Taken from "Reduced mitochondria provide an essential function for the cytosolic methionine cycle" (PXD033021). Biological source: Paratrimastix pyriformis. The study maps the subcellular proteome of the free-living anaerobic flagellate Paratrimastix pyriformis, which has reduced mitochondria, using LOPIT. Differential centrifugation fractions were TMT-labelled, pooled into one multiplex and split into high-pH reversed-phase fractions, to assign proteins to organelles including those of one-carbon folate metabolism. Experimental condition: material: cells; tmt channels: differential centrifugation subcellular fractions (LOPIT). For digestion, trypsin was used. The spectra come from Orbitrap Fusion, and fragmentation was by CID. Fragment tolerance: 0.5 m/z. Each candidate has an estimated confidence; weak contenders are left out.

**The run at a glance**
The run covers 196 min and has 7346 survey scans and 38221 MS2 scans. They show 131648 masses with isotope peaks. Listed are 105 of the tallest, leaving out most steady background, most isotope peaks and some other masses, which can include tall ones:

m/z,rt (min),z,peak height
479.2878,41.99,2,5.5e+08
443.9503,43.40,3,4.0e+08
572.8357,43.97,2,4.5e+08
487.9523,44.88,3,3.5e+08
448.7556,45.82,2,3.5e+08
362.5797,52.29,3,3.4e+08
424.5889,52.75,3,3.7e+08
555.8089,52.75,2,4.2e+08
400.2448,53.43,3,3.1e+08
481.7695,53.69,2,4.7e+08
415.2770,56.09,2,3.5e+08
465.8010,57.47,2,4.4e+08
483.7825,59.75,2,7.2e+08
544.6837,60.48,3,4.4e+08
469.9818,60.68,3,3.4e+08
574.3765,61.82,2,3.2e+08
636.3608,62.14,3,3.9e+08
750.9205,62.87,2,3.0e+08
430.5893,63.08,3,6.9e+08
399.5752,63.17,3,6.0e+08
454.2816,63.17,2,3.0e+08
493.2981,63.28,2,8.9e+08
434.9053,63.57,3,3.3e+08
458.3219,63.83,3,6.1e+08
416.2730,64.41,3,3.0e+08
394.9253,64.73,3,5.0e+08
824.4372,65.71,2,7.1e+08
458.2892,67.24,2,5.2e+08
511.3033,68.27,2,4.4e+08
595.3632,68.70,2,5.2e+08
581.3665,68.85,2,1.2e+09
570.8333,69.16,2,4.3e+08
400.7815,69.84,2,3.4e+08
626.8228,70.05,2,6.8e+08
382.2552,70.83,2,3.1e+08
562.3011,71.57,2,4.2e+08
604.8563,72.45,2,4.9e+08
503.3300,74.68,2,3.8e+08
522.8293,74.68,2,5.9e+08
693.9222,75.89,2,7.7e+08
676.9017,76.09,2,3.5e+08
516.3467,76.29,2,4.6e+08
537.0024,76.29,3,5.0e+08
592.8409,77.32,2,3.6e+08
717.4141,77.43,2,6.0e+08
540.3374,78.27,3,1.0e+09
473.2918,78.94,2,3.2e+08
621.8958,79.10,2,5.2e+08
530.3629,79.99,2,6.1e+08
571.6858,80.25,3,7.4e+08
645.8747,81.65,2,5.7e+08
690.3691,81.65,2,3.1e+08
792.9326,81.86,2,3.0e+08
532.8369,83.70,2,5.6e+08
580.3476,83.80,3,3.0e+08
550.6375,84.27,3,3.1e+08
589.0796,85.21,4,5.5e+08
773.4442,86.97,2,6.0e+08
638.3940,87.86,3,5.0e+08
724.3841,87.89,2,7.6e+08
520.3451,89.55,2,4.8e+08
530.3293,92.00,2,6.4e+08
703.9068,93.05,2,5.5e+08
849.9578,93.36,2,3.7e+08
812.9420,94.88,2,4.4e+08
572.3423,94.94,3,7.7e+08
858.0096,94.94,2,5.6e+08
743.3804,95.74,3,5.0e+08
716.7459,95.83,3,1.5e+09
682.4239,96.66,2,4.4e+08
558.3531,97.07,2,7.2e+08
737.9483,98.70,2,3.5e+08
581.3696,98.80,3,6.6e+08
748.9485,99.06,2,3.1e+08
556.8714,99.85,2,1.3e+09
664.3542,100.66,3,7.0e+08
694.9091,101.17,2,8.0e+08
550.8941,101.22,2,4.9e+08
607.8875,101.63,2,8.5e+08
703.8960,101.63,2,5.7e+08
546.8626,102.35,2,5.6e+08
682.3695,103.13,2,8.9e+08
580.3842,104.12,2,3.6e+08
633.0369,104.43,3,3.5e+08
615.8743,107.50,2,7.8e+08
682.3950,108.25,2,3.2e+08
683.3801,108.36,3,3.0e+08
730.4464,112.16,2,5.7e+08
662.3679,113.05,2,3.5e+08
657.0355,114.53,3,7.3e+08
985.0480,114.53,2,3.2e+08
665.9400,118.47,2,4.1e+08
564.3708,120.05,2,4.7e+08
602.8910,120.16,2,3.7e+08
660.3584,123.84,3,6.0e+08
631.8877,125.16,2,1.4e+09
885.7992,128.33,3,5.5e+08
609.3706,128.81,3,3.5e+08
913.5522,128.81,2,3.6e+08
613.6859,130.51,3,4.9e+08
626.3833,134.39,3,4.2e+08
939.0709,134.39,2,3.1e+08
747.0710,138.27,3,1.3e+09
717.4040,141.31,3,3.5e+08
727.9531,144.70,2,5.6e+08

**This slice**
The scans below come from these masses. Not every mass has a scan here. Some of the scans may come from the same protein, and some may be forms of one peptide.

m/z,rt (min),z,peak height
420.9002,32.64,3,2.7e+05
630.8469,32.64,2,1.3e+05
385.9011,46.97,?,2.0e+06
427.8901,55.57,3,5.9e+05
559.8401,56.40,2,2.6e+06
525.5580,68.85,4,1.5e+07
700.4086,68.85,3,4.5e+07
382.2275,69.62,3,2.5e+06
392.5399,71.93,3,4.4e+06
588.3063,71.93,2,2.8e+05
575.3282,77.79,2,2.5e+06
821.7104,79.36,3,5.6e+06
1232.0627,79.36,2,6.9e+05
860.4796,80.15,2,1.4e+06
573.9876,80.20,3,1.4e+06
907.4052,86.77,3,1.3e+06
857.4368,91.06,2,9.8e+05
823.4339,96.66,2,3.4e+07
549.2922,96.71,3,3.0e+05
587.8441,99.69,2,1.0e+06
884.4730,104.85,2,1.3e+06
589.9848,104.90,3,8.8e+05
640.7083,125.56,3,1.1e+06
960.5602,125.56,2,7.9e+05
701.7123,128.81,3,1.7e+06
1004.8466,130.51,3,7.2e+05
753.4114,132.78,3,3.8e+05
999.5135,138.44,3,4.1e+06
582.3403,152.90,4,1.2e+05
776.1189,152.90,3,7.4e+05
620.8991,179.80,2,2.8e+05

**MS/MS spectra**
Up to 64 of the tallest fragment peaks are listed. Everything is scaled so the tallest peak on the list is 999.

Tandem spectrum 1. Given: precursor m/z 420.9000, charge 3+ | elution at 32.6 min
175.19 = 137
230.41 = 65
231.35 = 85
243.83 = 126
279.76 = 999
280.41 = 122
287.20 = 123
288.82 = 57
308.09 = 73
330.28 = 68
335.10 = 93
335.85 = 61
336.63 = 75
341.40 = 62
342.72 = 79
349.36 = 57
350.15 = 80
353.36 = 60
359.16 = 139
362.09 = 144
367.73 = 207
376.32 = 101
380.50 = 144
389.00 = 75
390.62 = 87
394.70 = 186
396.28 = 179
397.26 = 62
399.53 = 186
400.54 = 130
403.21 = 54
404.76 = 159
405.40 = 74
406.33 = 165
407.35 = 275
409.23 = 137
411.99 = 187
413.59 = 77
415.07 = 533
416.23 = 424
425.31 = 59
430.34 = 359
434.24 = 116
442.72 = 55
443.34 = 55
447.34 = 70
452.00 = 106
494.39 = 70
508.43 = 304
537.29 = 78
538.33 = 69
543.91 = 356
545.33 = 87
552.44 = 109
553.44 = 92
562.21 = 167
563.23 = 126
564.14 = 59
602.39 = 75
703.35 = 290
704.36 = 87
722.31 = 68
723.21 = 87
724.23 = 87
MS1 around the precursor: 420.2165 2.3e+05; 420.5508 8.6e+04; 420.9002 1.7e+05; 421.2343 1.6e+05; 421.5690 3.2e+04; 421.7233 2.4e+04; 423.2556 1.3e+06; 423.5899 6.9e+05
Annotation: y1 (175.19), y3 (359.16), y4 (430.34), y5 (545.33), y6 (602.39), y7 (703.35), b2 (443.34), b3 2+ (279.76), b7 2+ (452.00), b8 2+ (508.43), b9 2+ (543.91), b2-H2O (425.31), b6-H2O 2+ (407.35), p-H2O 3+ (415.07), y7 isotope (704.36)
Best match: [TMT6plex]-RGDTGDALAR
Probability correct: 0.98
Close rivals: none close
From: Bardet-Biedl syndrome 2 protein (PAPYR_3227, A0ABQ8UN31)

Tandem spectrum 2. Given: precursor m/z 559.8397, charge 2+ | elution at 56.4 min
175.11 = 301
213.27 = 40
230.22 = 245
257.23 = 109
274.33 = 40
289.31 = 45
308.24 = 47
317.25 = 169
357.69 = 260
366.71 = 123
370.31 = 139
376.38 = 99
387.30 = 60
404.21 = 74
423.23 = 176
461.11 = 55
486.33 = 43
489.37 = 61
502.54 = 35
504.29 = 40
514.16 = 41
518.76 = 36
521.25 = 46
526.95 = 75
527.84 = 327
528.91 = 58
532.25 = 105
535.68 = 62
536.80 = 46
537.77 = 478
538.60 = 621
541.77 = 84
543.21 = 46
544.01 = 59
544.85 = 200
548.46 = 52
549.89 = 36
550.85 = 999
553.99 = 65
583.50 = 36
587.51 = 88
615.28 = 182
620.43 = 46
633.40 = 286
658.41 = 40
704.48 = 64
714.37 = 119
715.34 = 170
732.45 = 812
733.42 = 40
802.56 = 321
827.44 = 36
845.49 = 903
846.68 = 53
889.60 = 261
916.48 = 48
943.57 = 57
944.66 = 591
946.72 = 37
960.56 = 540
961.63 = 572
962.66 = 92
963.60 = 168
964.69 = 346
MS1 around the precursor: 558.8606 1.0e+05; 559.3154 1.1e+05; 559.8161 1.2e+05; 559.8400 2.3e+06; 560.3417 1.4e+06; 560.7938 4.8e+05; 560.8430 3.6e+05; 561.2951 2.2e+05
Annotation: y1 (175.11), y2 (274.33), y3 (387.30), y4 (486.33), y5 (587.51), y6 (658.41), y7 (715.34), y8 (802.56), b1 (317.25), b2 (404.21), b4 (532.25), b5 (633.40), b6 (732.45), b7 (845.49), b8 (944.66), y2-NH3 (257.23), y3-NH3 (370.31), b5-H2O (615.28), b6-H2O (714.37), b7-H2O (827.44), a1 (289.31), a2 (376.38), a4 (504.29), a6 (704.48), p-H2O 2+ (550.85), b6 isotope (733.42), b7 isotope (846.68)
Best match: [TMT6plex]-SSGATVLVR
Probability correct: 0.99
Close rivals: none close
From: Right handed beta helix domain-containing protein (PAPYR_5098, A0ABQ8UM34)

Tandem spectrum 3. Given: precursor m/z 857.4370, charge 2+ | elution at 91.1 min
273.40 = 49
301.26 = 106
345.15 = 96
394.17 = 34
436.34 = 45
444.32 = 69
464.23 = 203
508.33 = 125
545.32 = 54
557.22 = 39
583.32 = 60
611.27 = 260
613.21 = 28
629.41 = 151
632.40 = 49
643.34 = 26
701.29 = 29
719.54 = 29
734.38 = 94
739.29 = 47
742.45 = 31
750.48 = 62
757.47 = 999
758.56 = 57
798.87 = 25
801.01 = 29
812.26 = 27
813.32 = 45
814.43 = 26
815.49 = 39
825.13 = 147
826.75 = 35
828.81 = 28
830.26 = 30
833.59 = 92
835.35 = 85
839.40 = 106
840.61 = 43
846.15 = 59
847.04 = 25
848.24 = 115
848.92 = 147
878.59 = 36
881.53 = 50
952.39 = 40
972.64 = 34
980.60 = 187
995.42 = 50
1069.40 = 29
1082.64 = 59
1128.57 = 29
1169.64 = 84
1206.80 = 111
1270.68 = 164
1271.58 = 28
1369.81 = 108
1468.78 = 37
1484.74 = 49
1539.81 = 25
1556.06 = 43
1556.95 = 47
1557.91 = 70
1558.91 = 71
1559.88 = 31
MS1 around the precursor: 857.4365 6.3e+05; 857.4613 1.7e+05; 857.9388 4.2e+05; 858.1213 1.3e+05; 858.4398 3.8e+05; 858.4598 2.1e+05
Annotation: y4 (508.33), y6 (734.38), y7 (881.53), y8 (995.42), y9 (1082.64), y10 (1169.64), y11 (1270.68), b2 (444.32), b3 (545.32), b4 (632.40), b5 (719.54), b6 (833.59), b7 (980.60), b9 (1206.80), b11 (1468.78), b12 (1539.81), b5-H2O (701.29), b6-H2O (815.49), y3 or b1 (345.15), y12 or b10 (1369.81), p-H2O 2+ (848.24), y11 isotope (1271.58)
Best match: [TMT6plex]-DVTSSNFPEYVAR
Probability correct: 0.99
Close rivals: none close
From: HECT-type E3 ubiquitin transferase (PAPYR_6390, A0ABQ8UFD8)

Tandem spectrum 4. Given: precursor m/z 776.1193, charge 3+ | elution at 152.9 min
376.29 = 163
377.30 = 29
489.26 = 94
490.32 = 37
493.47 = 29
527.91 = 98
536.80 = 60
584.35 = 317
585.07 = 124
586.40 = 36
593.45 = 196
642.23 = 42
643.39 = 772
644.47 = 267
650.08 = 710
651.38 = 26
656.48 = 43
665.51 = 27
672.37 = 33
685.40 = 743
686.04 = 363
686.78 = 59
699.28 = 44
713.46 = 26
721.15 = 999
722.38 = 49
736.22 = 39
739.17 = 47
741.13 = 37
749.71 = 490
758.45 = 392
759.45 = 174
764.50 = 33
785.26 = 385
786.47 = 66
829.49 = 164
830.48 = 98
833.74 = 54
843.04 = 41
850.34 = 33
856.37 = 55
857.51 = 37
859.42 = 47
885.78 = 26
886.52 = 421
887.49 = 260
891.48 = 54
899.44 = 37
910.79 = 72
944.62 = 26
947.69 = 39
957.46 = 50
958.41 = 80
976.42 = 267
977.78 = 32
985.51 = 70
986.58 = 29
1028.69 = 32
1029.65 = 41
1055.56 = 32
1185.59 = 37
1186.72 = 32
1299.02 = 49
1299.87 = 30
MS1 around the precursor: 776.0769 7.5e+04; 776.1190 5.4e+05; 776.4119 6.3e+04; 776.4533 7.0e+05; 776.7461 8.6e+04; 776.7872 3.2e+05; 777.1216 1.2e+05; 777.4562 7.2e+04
Annotation: y1 (376.29), y2 (489.26), y4 (643.39), y5 (758.45), y6 (829.49), y7 (886.52), y9 (1028.69), b5 (672.37), b8 (985.51), b10 (1185.59), b10 2+ (593.45), b11 2+ (650.08), b12 2+ (685.40), b13 2+ (721.15), b14 2+ (749.71), b15 2+ (785.26), b19 2+ (976.42), b9-NH3 (1055.56), b10-H2O 2+ or b4-NH3 (584.35), y1 isotope (377.30), y2 isotope (490.32), y4 isotope (644.47), y5 isotope (759.45), y6 isotope (830.48), y7 isotope (887.49), b8 isotope (986.58), b10 isotope (1186.72)
Best match: [TMT6plex]-GNSLALAESLLAAGADPGIK[TMT6plex]
Probability correct: 0.99
Close rivals: none close
From: UBA domain-containing protein (PAPYR_2209, A0ABQ8USX9)

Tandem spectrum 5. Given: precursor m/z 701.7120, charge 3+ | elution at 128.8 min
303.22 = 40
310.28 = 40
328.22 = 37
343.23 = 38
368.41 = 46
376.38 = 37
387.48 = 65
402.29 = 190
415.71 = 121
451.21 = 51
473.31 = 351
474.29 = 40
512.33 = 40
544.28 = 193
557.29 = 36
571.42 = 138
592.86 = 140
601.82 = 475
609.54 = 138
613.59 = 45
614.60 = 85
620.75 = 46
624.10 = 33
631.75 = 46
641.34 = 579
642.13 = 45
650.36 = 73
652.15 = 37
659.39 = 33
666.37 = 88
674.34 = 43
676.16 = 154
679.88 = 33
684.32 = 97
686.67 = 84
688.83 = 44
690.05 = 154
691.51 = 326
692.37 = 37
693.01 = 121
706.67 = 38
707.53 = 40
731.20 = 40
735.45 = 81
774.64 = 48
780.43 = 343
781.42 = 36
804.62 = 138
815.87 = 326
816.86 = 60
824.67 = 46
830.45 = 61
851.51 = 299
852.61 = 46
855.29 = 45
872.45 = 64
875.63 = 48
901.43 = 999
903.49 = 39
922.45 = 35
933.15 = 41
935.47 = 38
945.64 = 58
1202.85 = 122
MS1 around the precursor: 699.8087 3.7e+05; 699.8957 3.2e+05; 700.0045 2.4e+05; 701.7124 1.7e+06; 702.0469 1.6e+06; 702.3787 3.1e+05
Annotation: y2 (303.22), y3 (402.29), y4 (473.31), y5 (544.28), y6 (691.51), y7 (804.62), y8 (875.63), y11 (1202.85), y11 2+ (601.82), b6 (830.45), b6 2+ (415.71), b11 2+ (650.36), b13 2+ (780.43), b14 2+ (815.87), b15 2+ (851.51), y11-H2O 2+ (592.86), b3-NH3 (571.42), b4-H2O (684.32), b11-H2O 2+ (641.34), b7 or b16 2+ (901.43), y4 isotope (474.29), y6 isotope (692.37)
Best match: [TMT6plex]-MNINAGAPETALFAAVQR
Probability correct: 0.99
Close rivals: none close
From: UBA domain-containing protein (PAPYR_2209, A0ABQ8USX9)

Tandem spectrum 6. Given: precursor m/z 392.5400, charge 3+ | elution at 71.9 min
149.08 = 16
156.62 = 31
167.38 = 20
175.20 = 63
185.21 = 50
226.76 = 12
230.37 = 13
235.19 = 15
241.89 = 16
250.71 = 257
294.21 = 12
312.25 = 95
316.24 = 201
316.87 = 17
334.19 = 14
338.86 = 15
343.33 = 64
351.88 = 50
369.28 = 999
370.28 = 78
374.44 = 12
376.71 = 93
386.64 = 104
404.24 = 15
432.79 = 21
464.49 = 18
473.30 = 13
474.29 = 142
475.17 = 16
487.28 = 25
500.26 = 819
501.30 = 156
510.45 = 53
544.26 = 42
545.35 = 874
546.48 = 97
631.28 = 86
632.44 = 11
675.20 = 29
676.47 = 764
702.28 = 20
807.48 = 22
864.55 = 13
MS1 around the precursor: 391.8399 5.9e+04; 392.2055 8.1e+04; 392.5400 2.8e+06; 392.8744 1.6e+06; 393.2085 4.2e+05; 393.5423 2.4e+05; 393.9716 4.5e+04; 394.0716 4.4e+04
Annotation: y1 (175.20), y2 (312.25), y2 2+ (156.62), y3 (369.28), y3 2+ (185.21), y4 (500.26), y4 2+ (250.71), y5 (631.28), y5 2+ (316.24), y6 2+ (351.88), b1 (343.33), b2 (474.29), b3 (545.35), b4 (676.47), b5 (807.48), b6 2+ (432.79), p-H2O 3+ (386.64), y3 isotope (370.28), b2 isotope (475.17), b3 isotope (546.48), y5 isotope (632.44)
Best match: [TMT6plex]-LMAMMGHR
Probability correct: 0.99
Close rivals: none close
From: Fe-hydrogenase (PAPYR_8158, A0ABQ8UGQ1)

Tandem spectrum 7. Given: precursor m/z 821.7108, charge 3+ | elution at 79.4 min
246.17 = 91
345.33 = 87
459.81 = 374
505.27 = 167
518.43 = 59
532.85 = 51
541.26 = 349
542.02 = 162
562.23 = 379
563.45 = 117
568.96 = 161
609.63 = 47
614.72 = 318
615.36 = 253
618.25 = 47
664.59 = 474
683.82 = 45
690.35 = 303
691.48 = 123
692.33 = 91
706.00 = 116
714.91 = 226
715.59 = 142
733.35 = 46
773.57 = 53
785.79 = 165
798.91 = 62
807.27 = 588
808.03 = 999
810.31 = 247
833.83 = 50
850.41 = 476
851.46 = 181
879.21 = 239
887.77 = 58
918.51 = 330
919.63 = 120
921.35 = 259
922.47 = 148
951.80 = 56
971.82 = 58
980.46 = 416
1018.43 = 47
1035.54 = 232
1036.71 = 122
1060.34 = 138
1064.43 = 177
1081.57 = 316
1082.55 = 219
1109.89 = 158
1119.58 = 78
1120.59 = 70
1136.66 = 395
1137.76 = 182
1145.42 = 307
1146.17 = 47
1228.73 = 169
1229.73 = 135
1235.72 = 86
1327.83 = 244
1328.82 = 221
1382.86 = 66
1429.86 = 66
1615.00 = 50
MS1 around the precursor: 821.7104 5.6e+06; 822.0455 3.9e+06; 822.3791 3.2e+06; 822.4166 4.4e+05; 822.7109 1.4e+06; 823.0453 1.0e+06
Annotation: y2 (246.17), y3 (345.33), y4 (505.27), y5 (562.23), y6 (690.35), y7 (850.41), y8 (921.35), y9 (1035.54), y9 2+ (518.43), y10 (1136.66), y10 2+ (568.96), y11 (1235.72), y11 2+ (618.25), y12 (1382.86), y13 2+ (773.57), b4 (733.35), b6 (918.51), b6 2+ (459.81), b7 (1081.57), b8 (1228.73), b9 (1327.83), b9 2+ (664.59), b10 2+ (714.91), b12 2+ (807.27), b13 2+ (887.77), b14 2+ (951.80), b17 2+ (1109.89), b18 2+ (1145.42), y9-NH3 (1018.43), y10-NH3 (1119.58), b7-NH3 (1064.43), b10-H2O 2+ (706.00), b16 2+ or y18 2+ (1060.34), y6 isotope (691.48), y7 isotope (851.46), b6 isotope (919.63), y8 isotope (922.47), y9 isotope (1036.71), b7 isotope (1082.55), y10 isotope (1137.76), b8 isotope (1229.73), b9 isotope (1328.82)
Best match: [TMT6plex]-NC[Carbamidomethyl]TQNAYFVTNAC[Carbamidomethyl]QGC[Carbamidomethyl]VAR
Probability correct: 0.99
Close rivals: none close
From: Fe-hydrogenase (PAPYR_8158, A0ABQ8UGQ1)

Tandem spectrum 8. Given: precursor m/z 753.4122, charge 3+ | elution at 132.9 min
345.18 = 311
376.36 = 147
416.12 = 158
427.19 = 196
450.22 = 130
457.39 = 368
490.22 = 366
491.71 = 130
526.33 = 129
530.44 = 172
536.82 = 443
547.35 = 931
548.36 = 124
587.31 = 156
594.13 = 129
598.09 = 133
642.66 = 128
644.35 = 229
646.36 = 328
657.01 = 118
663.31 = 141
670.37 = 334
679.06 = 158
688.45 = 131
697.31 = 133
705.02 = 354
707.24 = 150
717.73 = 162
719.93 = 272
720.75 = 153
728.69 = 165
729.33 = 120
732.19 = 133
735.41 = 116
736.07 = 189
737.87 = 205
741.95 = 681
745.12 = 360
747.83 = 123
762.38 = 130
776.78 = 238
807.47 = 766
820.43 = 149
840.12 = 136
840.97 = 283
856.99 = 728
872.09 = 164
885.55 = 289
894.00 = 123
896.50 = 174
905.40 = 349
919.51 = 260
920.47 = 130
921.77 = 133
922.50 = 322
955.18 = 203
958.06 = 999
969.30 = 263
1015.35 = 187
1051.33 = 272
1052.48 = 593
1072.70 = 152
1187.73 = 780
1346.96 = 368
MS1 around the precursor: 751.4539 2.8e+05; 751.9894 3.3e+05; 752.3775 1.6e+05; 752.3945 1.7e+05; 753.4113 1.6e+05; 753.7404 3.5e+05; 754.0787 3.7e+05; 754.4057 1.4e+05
Annotation: y3 (450.22), y5 (707.24), y6 (820.43), y7 (919.51), y15 2+ (922.50), b1 (345.18), b2 (416.12), b4 (644.35), b6 2+ (457.39), b10 2+ (670.37), b11 2+ (719.93), b12 2+ (776.78), b13 2+ (840.97), b14 2+ (905.40), b15 2+ (969.30), a6 (885.55), y7 isotope (920.47)
Best match: [TMT6plex]-DAPMLRPISEVLQEQFR
Probability correct: 0.70
Close rivals: none close
From: Peptidyl-prolyl cis-trans isomerase H (PAPYR_7000, A0ABQ8UFH8), if the peptide is right

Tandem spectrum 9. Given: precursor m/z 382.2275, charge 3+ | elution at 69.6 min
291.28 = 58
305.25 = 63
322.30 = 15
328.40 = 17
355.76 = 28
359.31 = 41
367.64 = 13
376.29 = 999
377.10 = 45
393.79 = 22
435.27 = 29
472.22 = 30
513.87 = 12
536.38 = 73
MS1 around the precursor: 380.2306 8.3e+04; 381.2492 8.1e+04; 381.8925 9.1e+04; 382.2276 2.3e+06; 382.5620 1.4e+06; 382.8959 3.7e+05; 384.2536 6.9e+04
Annotation: y3 (435.27), y4 (536.38), y6 2+ (393.79), b1 (359.31), b2 (472.22), b4 2+ (355.76), p-H2O 3+ (376.29)
Best match: [TMT6plex]-ELHTLFR
Probability correct: 0.99
Close rivals: none close
From: RRM domain-containing protein (PAPYR_895, A0ABQ8UY22)

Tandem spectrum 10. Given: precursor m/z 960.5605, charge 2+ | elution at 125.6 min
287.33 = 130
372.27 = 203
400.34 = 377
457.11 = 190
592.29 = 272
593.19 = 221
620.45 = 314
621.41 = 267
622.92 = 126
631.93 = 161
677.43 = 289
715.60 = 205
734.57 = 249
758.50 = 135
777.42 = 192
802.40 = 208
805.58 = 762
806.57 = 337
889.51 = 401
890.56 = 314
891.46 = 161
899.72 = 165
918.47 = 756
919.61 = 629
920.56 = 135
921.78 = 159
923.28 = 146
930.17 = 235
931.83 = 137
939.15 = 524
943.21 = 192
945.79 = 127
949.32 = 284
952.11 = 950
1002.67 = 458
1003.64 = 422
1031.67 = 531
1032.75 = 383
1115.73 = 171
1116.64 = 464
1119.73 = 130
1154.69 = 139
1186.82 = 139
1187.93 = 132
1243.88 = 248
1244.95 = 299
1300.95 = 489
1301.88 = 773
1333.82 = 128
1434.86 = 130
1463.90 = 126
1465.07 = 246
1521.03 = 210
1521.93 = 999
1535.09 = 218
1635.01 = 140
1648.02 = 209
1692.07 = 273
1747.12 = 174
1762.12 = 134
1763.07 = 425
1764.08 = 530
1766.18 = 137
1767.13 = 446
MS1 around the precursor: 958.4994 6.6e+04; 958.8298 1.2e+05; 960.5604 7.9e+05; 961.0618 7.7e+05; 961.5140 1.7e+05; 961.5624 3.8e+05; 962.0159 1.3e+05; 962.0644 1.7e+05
Compared with scan 2, the neutral mass is about 801.44 Da heavier. The peaks in common include that scan's y7 and y8. Moved by the same mass: scan 2's b4 to 1333.82 (b13 here), b5 to 1434.86 (b14 here).
Annotation: y7 (715.60), y8 (802.40), y9 (889.51), y10 (1002.67), y11 (1115.73), y12 (1186.82), y13 (1243.88), y14 (1300.95), y15 (1463.90), y16 (1521.03), b1 (287.33), b2 (400.34), b4 (620.45), b5 (677.43), b6 (734.57), b7 (805.58), b8 (918.47), b9 (1031.67), b13 (1333.82), b14 (1434.86), a2 (372.27), a7 (777.42), b7 isotope (806.57), b9 isotope (1032.75), y12 isotope (1187.93)
Best match: [TMT6plex]-GIGYGGAILSSGATVLVR
Probability correct: 0.99
Close rivals: none close
From: Right handed beta helix domain-containing protein (PAPYR_5098, A0ABQ8UM34)

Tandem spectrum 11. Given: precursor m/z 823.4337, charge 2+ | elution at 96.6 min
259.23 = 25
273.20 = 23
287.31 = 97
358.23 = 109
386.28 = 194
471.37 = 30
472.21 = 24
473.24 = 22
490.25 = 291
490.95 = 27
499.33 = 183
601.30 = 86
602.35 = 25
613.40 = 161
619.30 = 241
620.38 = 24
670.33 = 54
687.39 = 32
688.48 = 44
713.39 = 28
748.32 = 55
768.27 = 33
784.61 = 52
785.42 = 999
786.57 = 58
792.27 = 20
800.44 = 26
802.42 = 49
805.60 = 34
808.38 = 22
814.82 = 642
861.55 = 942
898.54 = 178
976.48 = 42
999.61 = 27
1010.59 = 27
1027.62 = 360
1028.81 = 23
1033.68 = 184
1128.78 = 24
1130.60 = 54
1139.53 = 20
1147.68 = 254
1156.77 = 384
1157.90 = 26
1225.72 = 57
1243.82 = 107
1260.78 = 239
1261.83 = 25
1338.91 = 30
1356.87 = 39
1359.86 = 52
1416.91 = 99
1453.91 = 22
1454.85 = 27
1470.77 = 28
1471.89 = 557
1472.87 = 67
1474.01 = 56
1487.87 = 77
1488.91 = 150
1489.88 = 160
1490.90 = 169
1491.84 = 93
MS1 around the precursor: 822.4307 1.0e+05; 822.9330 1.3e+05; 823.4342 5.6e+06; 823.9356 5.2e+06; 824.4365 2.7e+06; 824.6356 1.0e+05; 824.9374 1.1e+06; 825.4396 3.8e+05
Annotation: y4 (490.25), y5 (619.30), y6 (748.32), y7 (861.55), y8 (976.48), y9 (1033.68), y10 (1147.68), y11 (1260.78), y12 (1359.86), b1 (287.31), b2 (386.28), b3 (499.33), b4 (613.40), b5 (670.33), b6 (785.42), b7 (898.54), b8 (1027.62), b9 (1156.77), b10 (1243.82), b11 (1356.87), b12 (1471.89), y2-NH3 (273.20), y5-H2O (601.30), y10-NH3 (1130.60), b8-NH3 (1010.59), b9-NH3 (1139.53), b10-H2O (1225.72), b11-H2O (1338.91), b12-H2O (1453.91), b12-NH3 (1454.85), a1 (259.23), a2 (358.23), a3 (471.37), a8 (999.61), a9 (1128.78), p-H2O 2+ (814.82), y5 isotope (620.38), b6 isotope (786.57), b8 isotope (1028.81), b9 isotope (1157.90), y11 isotope (1261.83), b12 isotope (1472.87)
Best match: [TMT6plex]-GVLNGDIEESIDR
Probability correct: 0.99
Close rivals: none close
From: Fe-hydrogenase (PAPYR_8158, A0ABQ8UGQ1)

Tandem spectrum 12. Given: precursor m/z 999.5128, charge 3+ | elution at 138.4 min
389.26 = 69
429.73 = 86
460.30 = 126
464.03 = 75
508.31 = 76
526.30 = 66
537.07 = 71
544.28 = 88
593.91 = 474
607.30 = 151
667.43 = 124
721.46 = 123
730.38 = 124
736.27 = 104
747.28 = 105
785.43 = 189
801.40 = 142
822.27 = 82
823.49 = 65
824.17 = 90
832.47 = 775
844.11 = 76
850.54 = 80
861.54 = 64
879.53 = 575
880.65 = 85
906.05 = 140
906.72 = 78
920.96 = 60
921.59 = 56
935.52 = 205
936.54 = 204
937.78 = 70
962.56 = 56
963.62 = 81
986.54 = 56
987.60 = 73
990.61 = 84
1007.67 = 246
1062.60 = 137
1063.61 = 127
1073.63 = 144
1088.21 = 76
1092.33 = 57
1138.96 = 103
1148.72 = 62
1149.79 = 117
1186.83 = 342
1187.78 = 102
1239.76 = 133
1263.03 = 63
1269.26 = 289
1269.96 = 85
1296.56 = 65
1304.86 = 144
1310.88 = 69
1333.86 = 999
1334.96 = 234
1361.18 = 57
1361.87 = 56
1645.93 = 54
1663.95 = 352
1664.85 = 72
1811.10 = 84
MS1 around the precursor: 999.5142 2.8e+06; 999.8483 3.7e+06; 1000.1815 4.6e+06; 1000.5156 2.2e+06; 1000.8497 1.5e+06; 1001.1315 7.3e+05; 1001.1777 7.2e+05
Annotation: y3 (389.26), y4 (460.30), y5 (607.30), y6 (721.46), y7 (822.27), y8 (879.53), y9 (1007.67), y11 (1239.76), y12 (1310.88), y15 (1663.95), y15 2+ (832.47), y16 (1811.10), y16 2+ (906.05), y17 2+ (962.56), y23 2+ (1263.03), b4 (544.28), b5 (730.38), b6 (801.40), b9 (1073.63), b10 2+ (593.91), b11 (1333.86), b11 2+ (667.43), b14 2+ (844.11), b19 2+ (1088.21), b20 2+ (1138.96), b22 2+ (1269.26), b23 2+ (1304.86), b24 2+ (1361.18), y8-H2O (861.54), y9-NH3 (990.61), y15-H2O (1645.93), b4-H2O (526.30), b16-H2O 2+ (920.96), b17-H2O 2+ (986.54), b10 or b21-H2O 2+ (1186.83), y8 isotope (880.65), b11 isotope (1334.96), y15 isotope (1664.85)
Best match: [TMT6plex]-AATAWAGSQLFPQQATMQGTNFALTR
Probability correct: 0.99
Close rivals: none close
From: Fe-hydrogenase (PAPYR_8158, A0ABQ8UGQ1)

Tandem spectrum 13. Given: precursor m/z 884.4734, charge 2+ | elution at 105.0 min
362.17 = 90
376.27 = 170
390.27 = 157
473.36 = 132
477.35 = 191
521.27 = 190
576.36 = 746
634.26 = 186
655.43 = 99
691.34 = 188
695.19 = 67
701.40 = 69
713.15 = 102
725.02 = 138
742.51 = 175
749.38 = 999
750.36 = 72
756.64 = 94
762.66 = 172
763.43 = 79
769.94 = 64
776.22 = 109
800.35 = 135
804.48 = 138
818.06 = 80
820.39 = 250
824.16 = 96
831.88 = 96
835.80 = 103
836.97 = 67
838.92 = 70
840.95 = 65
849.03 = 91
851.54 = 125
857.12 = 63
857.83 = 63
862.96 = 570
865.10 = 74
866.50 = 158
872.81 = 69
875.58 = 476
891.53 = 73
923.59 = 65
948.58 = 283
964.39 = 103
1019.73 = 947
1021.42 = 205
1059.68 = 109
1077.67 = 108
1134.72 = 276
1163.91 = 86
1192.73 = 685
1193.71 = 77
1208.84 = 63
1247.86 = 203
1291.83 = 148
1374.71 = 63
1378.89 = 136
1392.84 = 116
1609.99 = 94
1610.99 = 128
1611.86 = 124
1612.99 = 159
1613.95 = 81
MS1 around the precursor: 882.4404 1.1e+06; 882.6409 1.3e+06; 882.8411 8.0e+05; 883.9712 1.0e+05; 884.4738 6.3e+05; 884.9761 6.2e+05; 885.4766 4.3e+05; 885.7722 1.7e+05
Annotation: y1 (376.27), y2 (477.35), y3 (576.36), y4 (691.34), y5 (804.48), y6 (891.53), y7 (948.58), y8 (1019.73), y9 (1134.72), y10 (1247.86), y11 (1378.89), b1 (390.27), b2 (521.27), b3 (634.26), b4 (749.38), b5 (820.39), b7 (964.39), b8 (1077.67), b9 (1192.73), b10 (1291.83), b11 (1392.84), b8-H2O (1059.68), b11-H2O (1374.71), a1 (362.17), p-H2O 2+ (875.58), b4 isotope (750.36), b9 isotope (1193.71)
Best match: [TMT6plex]-C[Carbamidomethyl]MLDAGSIDVTK[TMT6plex]
Probability correct: 0.99
Close rivals: none close
From: Fe-hydrogenase (PAPYR_8158, A0ABQ8UGQ1)

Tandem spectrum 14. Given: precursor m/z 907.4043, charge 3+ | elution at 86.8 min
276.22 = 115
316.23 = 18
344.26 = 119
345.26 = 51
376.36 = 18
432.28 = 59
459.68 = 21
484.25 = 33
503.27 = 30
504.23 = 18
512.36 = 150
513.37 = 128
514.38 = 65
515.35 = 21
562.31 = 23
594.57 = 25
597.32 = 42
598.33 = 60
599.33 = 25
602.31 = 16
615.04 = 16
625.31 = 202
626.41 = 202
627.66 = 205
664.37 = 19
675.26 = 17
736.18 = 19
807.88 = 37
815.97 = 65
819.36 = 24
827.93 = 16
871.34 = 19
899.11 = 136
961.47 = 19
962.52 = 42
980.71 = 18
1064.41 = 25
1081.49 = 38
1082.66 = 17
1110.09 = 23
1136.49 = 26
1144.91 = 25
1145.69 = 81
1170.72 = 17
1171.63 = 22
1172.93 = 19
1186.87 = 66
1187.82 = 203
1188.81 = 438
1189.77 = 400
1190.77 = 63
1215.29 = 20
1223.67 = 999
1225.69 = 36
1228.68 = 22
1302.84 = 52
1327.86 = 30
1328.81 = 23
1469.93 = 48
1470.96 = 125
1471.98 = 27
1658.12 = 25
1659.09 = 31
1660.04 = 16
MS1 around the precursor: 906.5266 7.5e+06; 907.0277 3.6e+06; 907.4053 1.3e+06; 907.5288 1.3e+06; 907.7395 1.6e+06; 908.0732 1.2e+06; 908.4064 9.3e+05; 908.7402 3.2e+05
Compared with scan 7, the neutral mass is about 257.08 Da heavier. Recurring here: that scan's b7, b8 and b9. Shifted by that mass: scan 7's y2 to 503.27 (y4 here), y5 to 819.36 (y7 here).
Annotation: y2 (276.22), y3 (432.28), y4 (503.27), y7 (819.36), y20 2+ (1188.81), b1 (344.26), b7 (1081.49), b8 (1228.68), b9 (1327.86), b7 isotope (1082.66), b9 isotope (1328.81)
Best match: [TMT6plex]-NC[Carbamidomethyl]TQNAYFVTNAC[Carbamidomethyl]QGC[Carbamidomethyl]VARPC[Carbamidomethyl]
Probability correct: 0.90
Close rivals: none close
From: Fe-hydrogenase (PAPYR_8158, A0ABQ8UGQ1)

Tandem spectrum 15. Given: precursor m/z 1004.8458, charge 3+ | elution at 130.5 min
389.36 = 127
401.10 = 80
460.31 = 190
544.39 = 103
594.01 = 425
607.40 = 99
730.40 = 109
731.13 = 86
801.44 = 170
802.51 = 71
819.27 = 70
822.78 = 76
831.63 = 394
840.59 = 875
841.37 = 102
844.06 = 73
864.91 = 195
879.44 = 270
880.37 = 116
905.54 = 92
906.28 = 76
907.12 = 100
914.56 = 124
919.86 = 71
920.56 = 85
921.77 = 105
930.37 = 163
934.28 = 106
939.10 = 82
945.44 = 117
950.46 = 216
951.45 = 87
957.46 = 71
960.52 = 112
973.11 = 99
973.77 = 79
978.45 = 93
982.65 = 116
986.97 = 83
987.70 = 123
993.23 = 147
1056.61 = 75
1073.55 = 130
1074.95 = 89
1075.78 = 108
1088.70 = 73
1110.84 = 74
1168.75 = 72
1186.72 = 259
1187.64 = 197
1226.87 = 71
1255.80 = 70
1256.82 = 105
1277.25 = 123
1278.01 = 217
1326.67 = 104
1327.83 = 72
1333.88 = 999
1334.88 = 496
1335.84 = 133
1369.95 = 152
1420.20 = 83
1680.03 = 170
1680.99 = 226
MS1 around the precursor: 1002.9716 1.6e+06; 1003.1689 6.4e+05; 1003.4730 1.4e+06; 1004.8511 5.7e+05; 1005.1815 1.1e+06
Against scan 12, this peptide measures about 16.00 Da heavier. The peaks in common include that scan's b9, b10 2+, b11, b14 2+, y3, y4, y5 and y8. Shifted by that mass, divided by the ion's charge: scan 12's b22 2+ to 1277.25, y11 to 1255.80, y12 to 1326.67, y15 to 1680.03, y15 2+ to 840.59.
Annotation: y3 (389.36), y4 (460.31), y5 (607.40), y8 (879.44), y11 (1255.80), y12 (1326.67), y15 (1680.03), y15 2+ (840.59), b4 (544.39), b5 (730.40), b6 (801.44), b8 (945.44), b9 (1073.55), b10 (1186.72), b10 2+ (594.01), b11 (1333.88), b14 2+ (844.06), b16 2+ (930.37), b22 2+ (1277.25), b25 2+ (1420.20), y15-H2O 2+ (831.63), b9-NH3 (1056.61), b10-H2O (1168.75), b6 isotope (802.51), y8 isotope (880.37), b10 isotope (1187.64), y12 isotope (1327.83), b11 isotope (1334.88)
Best match: [TMT6plex]-AATAWAGSQLFPQQATM[Oxidation]QGTNFALTR
Probability correct: 0.99
Close rivals: none close
From: Fe-hydrogenase (PAPYR_8158, A0ABQ8UGQ1)

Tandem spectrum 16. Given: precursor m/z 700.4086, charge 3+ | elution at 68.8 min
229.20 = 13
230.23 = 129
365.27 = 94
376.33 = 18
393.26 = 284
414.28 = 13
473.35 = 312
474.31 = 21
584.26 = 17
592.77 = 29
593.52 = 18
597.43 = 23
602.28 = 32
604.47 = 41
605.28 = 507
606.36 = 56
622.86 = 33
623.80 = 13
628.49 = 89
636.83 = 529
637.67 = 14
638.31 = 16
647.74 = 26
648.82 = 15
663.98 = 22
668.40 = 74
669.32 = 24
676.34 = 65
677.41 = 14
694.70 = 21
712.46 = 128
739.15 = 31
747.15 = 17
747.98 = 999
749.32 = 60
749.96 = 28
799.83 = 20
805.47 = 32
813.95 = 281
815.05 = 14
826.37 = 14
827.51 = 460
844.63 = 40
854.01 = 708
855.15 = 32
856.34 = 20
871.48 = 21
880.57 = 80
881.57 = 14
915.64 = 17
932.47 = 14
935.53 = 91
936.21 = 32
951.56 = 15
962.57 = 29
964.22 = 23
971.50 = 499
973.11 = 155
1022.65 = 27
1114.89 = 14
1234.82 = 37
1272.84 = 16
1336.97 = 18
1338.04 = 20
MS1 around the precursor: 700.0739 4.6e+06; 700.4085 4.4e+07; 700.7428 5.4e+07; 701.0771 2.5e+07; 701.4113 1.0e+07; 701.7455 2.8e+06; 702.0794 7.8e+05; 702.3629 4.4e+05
Annotation: y1 (376.33), y2 (473.35), y3 (602.28), y5 (827.51), y6 2+ (592.77), y8 2+ (663.98), y10 2+ (747.98), y12 2+ (854.01), b1 (393.26), b3 (605.28), b4 (676.34), b8 2+ (636.83), b10 2+ (749.32), b11 2+ (813.95), y10-H2O 2+ (739.15), a1 (365.27), y9 2+ or y4-H2O (712.46), y2 isotope (474.31), b3 isotope (606.36), b4 isotope (677.41)
Best match: [TMT6plex]-YPDAPAAK[TMT6plex]PQEPK[TMT6plex]
Probability correct: 0.99
Close rivals: none close
From: Integral membrane protein (PAPYR_4667, A0ABQ8ULN5)

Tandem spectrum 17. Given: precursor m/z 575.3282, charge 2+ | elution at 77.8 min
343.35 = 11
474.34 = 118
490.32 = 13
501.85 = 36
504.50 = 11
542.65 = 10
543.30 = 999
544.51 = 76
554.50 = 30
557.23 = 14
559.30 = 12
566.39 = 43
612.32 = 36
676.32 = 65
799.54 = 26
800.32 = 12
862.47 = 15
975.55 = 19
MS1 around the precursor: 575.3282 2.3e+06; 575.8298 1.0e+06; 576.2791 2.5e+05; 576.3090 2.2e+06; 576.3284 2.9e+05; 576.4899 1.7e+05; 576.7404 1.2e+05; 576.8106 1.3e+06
Annotation: y4 (474.34), b2 (490.32), b4 (676.32), b6 (862.47), b7 (975.55), b3-H2O (543.30), p-H2O 2+ (566.39)
Best match: [TMT6plex]-LM[Oxidation]ADSVLR
Probability correct: 0.98
Close rivals: none close
From: Right handed beta helix domain-containing protein (PAPYR_5098, A0ABQ8UM34)

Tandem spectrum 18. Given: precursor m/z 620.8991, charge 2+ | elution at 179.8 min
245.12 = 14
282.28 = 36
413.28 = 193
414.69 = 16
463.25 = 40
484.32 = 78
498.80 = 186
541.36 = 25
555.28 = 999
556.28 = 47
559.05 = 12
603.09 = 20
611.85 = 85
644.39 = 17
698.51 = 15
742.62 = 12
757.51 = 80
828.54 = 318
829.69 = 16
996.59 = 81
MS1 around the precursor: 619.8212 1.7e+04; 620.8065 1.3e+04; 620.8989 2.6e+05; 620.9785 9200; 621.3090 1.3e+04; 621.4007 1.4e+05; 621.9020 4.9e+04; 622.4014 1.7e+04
Annotation: y2 (245.12), y4 (413.28), y5 (484.32), b4 (644.39), b5 (757.51), b6 (828.54), b8 (996.59), p-H2O 2+ (611.85), b6 isotope (829.69)
Best match: [TMT6plex]-VIAMIAPAIL
Probability correct: 0.90
Close rivals: none close
From: Fe-hydrogenase (PAPYR_8158, A0ABQ8UGQ1)

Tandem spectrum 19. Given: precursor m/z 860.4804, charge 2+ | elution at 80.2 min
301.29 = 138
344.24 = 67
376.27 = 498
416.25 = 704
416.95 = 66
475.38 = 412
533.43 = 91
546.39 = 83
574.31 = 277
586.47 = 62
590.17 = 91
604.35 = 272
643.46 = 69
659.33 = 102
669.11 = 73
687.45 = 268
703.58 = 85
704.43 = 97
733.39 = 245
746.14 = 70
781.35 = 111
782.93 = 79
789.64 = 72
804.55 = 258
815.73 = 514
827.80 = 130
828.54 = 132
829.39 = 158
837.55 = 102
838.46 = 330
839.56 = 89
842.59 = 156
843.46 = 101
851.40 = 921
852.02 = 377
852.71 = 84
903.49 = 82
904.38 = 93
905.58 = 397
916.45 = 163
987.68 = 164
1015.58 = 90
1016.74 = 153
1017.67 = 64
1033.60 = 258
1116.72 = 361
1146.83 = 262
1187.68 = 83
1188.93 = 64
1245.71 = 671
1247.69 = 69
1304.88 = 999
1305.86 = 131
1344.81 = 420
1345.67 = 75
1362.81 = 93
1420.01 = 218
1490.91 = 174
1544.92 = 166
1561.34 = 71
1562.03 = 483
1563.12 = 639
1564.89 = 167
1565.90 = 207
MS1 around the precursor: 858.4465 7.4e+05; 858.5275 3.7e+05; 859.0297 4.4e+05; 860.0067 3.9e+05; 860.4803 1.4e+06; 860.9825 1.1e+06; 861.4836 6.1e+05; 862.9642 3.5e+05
Annotation: y1 (376.27), y2 (475.38), y3 (604.35), y4 (733.39), y5 (804.55), y6 (905.58), y7 (1033.60), y8 (1146.83), y9 (1247.69), y10 (1304.88), y11 (1420.01), b1 (301.29), b2 (416.25), b4 (574.31), b5 (687.45), b6 (815.73), b7 (916.45), b8 (987.68), b9 (1116.72), b10 (1245.71), b11 (1344.81), y3-H2O (586.47), y7-H2O (1015.58), a4 (546.39), a5 (659.33), p-H2O 2+ (851.40), y10 isotope (1305.86), b11 isotope (1345.67)
Best match: [TMT6plex]-ADGTLQTAEEVK[TMT6plex]
Probability correct: 0.99
Close rivals: none close
From: Integral membrane protein (PAPYR_4667, A0ABQ8ULN5)

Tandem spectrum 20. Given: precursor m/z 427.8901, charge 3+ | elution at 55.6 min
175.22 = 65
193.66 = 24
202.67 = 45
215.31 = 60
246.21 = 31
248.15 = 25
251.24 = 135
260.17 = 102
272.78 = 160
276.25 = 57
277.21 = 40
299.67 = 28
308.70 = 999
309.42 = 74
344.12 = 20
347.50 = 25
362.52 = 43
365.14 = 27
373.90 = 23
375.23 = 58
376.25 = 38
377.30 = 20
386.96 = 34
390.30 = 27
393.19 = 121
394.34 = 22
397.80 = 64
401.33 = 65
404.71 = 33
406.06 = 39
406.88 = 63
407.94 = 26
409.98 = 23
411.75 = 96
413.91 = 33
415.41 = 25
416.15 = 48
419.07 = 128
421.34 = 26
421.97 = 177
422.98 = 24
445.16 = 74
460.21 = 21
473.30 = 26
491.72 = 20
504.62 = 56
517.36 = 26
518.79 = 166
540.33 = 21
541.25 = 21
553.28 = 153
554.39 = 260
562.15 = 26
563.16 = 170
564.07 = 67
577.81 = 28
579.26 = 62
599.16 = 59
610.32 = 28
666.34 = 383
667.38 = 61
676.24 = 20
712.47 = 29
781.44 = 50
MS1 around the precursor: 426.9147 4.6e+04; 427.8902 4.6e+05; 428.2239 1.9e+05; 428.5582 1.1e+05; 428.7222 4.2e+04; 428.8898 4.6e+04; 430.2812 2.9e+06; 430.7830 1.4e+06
Annotation: y1 (175.22), y2 (246.21), y3 (393.19), y4 (553.28), y5 (666.34), y6 (781.44), b2 2+ (251.24), b3 2+ (308.70), b6 2+ (518.79), b7 2+ (554.39), a2 (473.30), p-H2O 3+ (421.97), y3 isotope (394.34), y5 isotope (667.38)
Best match: [TMT6plex]-RDDLC[Carbamidomethyl]FAR
Probability correct: 0.99
Close rivals: none close
From: Peptidyl-prolyl cis-trans isomerase H (PAPYR_7000, A0ABQ8UFH8)

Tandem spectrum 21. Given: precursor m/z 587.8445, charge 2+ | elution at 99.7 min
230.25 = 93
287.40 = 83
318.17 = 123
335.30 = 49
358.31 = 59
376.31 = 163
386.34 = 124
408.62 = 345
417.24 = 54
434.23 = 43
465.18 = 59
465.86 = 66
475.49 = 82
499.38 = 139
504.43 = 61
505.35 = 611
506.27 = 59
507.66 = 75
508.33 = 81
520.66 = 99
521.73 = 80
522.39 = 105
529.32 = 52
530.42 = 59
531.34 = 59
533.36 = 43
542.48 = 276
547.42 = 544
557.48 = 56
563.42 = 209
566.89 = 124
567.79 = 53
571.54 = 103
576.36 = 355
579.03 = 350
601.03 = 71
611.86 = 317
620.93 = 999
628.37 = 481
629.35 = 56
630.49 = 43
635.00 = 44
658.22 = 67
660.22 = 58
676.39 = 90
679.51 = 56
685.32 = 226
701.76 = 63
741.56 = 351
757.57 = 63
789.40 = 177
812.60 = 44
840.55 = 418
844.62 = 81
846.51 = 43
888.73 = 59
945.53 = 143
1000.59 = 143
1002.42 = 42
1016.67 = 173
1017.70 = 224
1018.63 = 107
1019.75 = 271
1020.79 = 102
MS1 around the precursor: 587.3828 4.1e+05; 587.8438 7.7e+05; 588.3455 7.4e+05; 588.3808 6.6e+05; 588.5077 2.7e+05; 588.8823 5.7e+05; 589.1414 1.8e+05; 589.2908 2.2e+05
Annotation: y2 (335.30), y3 (434.23), y4 (547.42), y5 (676.39), y6 (789.40), b2 (386.34), b3 (499.38), b4 (628.37), b5 (741.56), b6 (840.55), b7 (1000.59), y2-NH3 (318.17), y3-NH3 (417.24), y4-H2O (529.32), a2 (358.31), a6 (812.60), p-H2O 2+ (579.03), b4 isotope (629.35)
Best match: [TMT6plex]-GVLELVC[Carbamidomethyl]R
Probability correct: 0.99
Close rivals: none close
From: Bardet-Biedl syndrome 2 protein (PAPYR_3227, A0ABQ8UN31)

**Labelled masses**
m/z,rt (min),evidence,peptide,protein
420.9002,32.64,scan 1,[TMT6plex]-RGDTGDALAR,Bardet-Biedl syndrome 2 protein (A0ABQ8UN31)
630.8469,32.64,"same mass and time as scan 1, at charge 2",[TMT6plex]-RGDTGDALAR,Bardet-Biedl syndrome 2 protein (A0ABQ8UN31)
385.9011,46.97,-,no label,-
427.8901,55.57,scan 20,[TMT6plex]-RDDLC[Carbamidomethyl]FAR,Peptidyl-prolyl cis-trans isomerase H (A0ABQ8UFH8)
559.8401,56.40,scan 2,[TMT6plex]-SSGATVLVR,Right handed beta helix domain-containing protein (A0ABQ8UM34)
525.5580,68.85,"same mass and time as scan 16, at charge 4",[TMT6plex]-YPDAPAAK[TMT6plex]PQEPK[TMT6plex],Integral membrane protein (A0ABQ8ULN5)
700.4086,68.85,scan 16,[TMT6plex]-YPDAPAAK[TMT6plex]PQEPK[TMT6plex],Integral membrane protein (A0ABQ8ULN5)
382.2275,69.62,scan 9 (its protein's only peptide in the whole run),[TMT6plex]-ELHTLFR,RRM domain-containing protein (A0ABQ8UY22) (rests on one peptide)
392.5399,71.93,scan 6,[TMT6plex]-LMAMMGHR,Fe-hydrogenase (A0ABQ8UGQ1)
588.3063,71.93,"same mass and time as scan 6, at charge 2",[TMT6plex]-LMAMMGHR,Fe-hydrogenase (A0ABQ8UGQ1)
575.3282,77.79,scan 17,[TMT6plex]-LM[Oxidation]ADSVLR,Right handed beta helix domain-containing protein (A0ABQ8UM34)
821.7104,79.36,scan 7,[TMT6plex]-NC[Carbamidomethyl]TQNAYFVTNAC[Carbamidomethyl]QGC[Carbamidomethyl]VAR,Fe-hydrogenase (A0ABQ8UGQ1)
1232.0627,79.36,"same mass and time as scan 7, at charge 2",[TMT6plex]-NC[Carbamidomethyl]TQNAYFVTNAC[Carbamidomethyl]QGC[Carbamidomethyl]VAR,Fe-hydrogenase (A0ABQ8UGQ1)
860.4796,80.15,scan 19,[TMT6plex]-ADGTLQTAEEVK[TMT6plex],Integral membrane protein (A0ABQ8ULN5)
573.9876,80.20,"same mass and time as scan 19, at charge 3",[TMT6plex]-ADGTLQTAEEVK[TMT6plex],Integral membrane protein (A0ABQ8ULN5)
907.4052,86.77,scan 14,[TMT6plex]-NC[Carbamidomethyl]TQNAYFVTNAC[Carbamidomethyl]QGC[Carbamidomethyl]VARPC[Carbamidomethyl],Fe-hydrogenase (A0ABQ8UGQ1)
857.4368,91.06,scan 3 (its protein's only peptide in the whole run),[TMT6plex]-DVTSSNFPEYVAR,HECT-type E3 ubiquitin transferase (A0ABQ8UFD8) (rests on one peptide)
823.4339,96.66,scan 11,[TMT6plex]-GVLNGDIEESIDR,Fe-hydrogenase (A0ABQ8UGQ1)
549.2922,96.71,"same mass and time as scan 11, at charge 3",[TMT6plex]-GVLNGDIEESIDR,Fe-hydrogenase (A0ABQ8UGQ1)
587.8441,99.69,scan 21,[TMT6plex]-GVLELVC[Carbamidomethyl]R,Bardet-Biedl syndrome 2 protein (A0ABQ8UN31)
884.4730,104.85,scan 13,[TMT6plex]-C[Carbamidomethyl]MLDAGSIDVTK[TMT6plex],Fe-hydrogenase (A0ABQ8UGQ1)
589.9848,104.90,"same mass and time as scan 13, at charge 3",[TMT6plex]-C[Carbamidomethyl]MLDAGSIDVTK[TMT6plex],Fe-hydrogenase (A0ABQ8UGQ1)
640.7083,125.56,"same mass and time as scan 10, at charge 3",[TMT6plex]-GIGYGGAILSSGATVLVR,Right handed beta helix domain-containing protein (A0ABQ8UM34)
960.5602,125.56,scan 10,[TMT6plex]-GIGYGGAILSSGATVLVR,Right handed beta helix domain-containing protein (A0ABQ8UM34)
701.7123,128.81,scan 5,[TMT6plex]-MNINAGAPETALFAAVQR,UBA domain-containing protein (A0ABQ8USX9)
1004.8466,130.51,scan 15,[TMT6plex]-AATAWAGSQLFPQQATM[Oxidation]QGTNFALTR,Fe-hydrogenase (A0ABQ8UGQ1)
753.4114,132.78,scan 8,[TMT6plex]-DAPMLRPISEVLQEQFR (uncertain),"Peptidyl-prolyl cis-trans isomerase H (A0ABQ8UFH8), if the peptide is right"
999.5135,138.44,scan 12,[TMT6plex]-AATAWAGSQLFPQQATMQGTNFALTR,Fe-hydrogenase (A0ABQ8UGQ1)
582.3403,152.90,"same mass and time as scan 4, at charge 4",[TMT6plex]-GNSLALAESLLAAGADPGIK[TMT6plex],UBA domain-containing protein (A0ABQ8USX9)
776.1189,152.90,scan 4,[TMT6plex]-GNSLALAESLLAAGADPGIK[TMT6plex],UBA domain-containing protein (A0ABQ8USX9)
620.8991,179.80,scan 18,[TMT6plex]-VIAMIAPAIL,Fe-hydrogenase (A0ABQ8UGQ1)

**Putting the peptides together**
- Scans 1 and 21: 2 peptides of Bardet-Biedl syndrome 2 protein (PAPYR_3227, A0ABQ8UN31). These scans cover residues 299-308 and 450-457 of its 742 residues.
- Scans 2, 10 and 17: 3 peptides of Right handed beta helix domain-containing protein (PAPYR_5098, A0ABQ8UM34). These scans cover residues 352-359 and 519-536 of its 1047 residues.
- Scans 4 and 5: 2 peptides of UBA domain-containing protein (PAPYR_2209, A0ABQ8USX9). These scans cover residues 1259-1276 and 1312-1331 of its 1362 residues.
- Scans 6, 7, 11, 12, 13, 14, 15 and 18: 7 peptides of Fe-hydrogenase (PAPYR_8158, A0ABQ8UGQ1). These scans cover residues 23-35, 64-71, 110-130, 233-242 and 370-407 of its 592 residues.
- Scans 16 and 19: 2 peptides of Integral membrane protein (PAPYR_4667, A0ABQ8ULN5). These scans cover residues 63-74 and 357-369 of its 391 residues.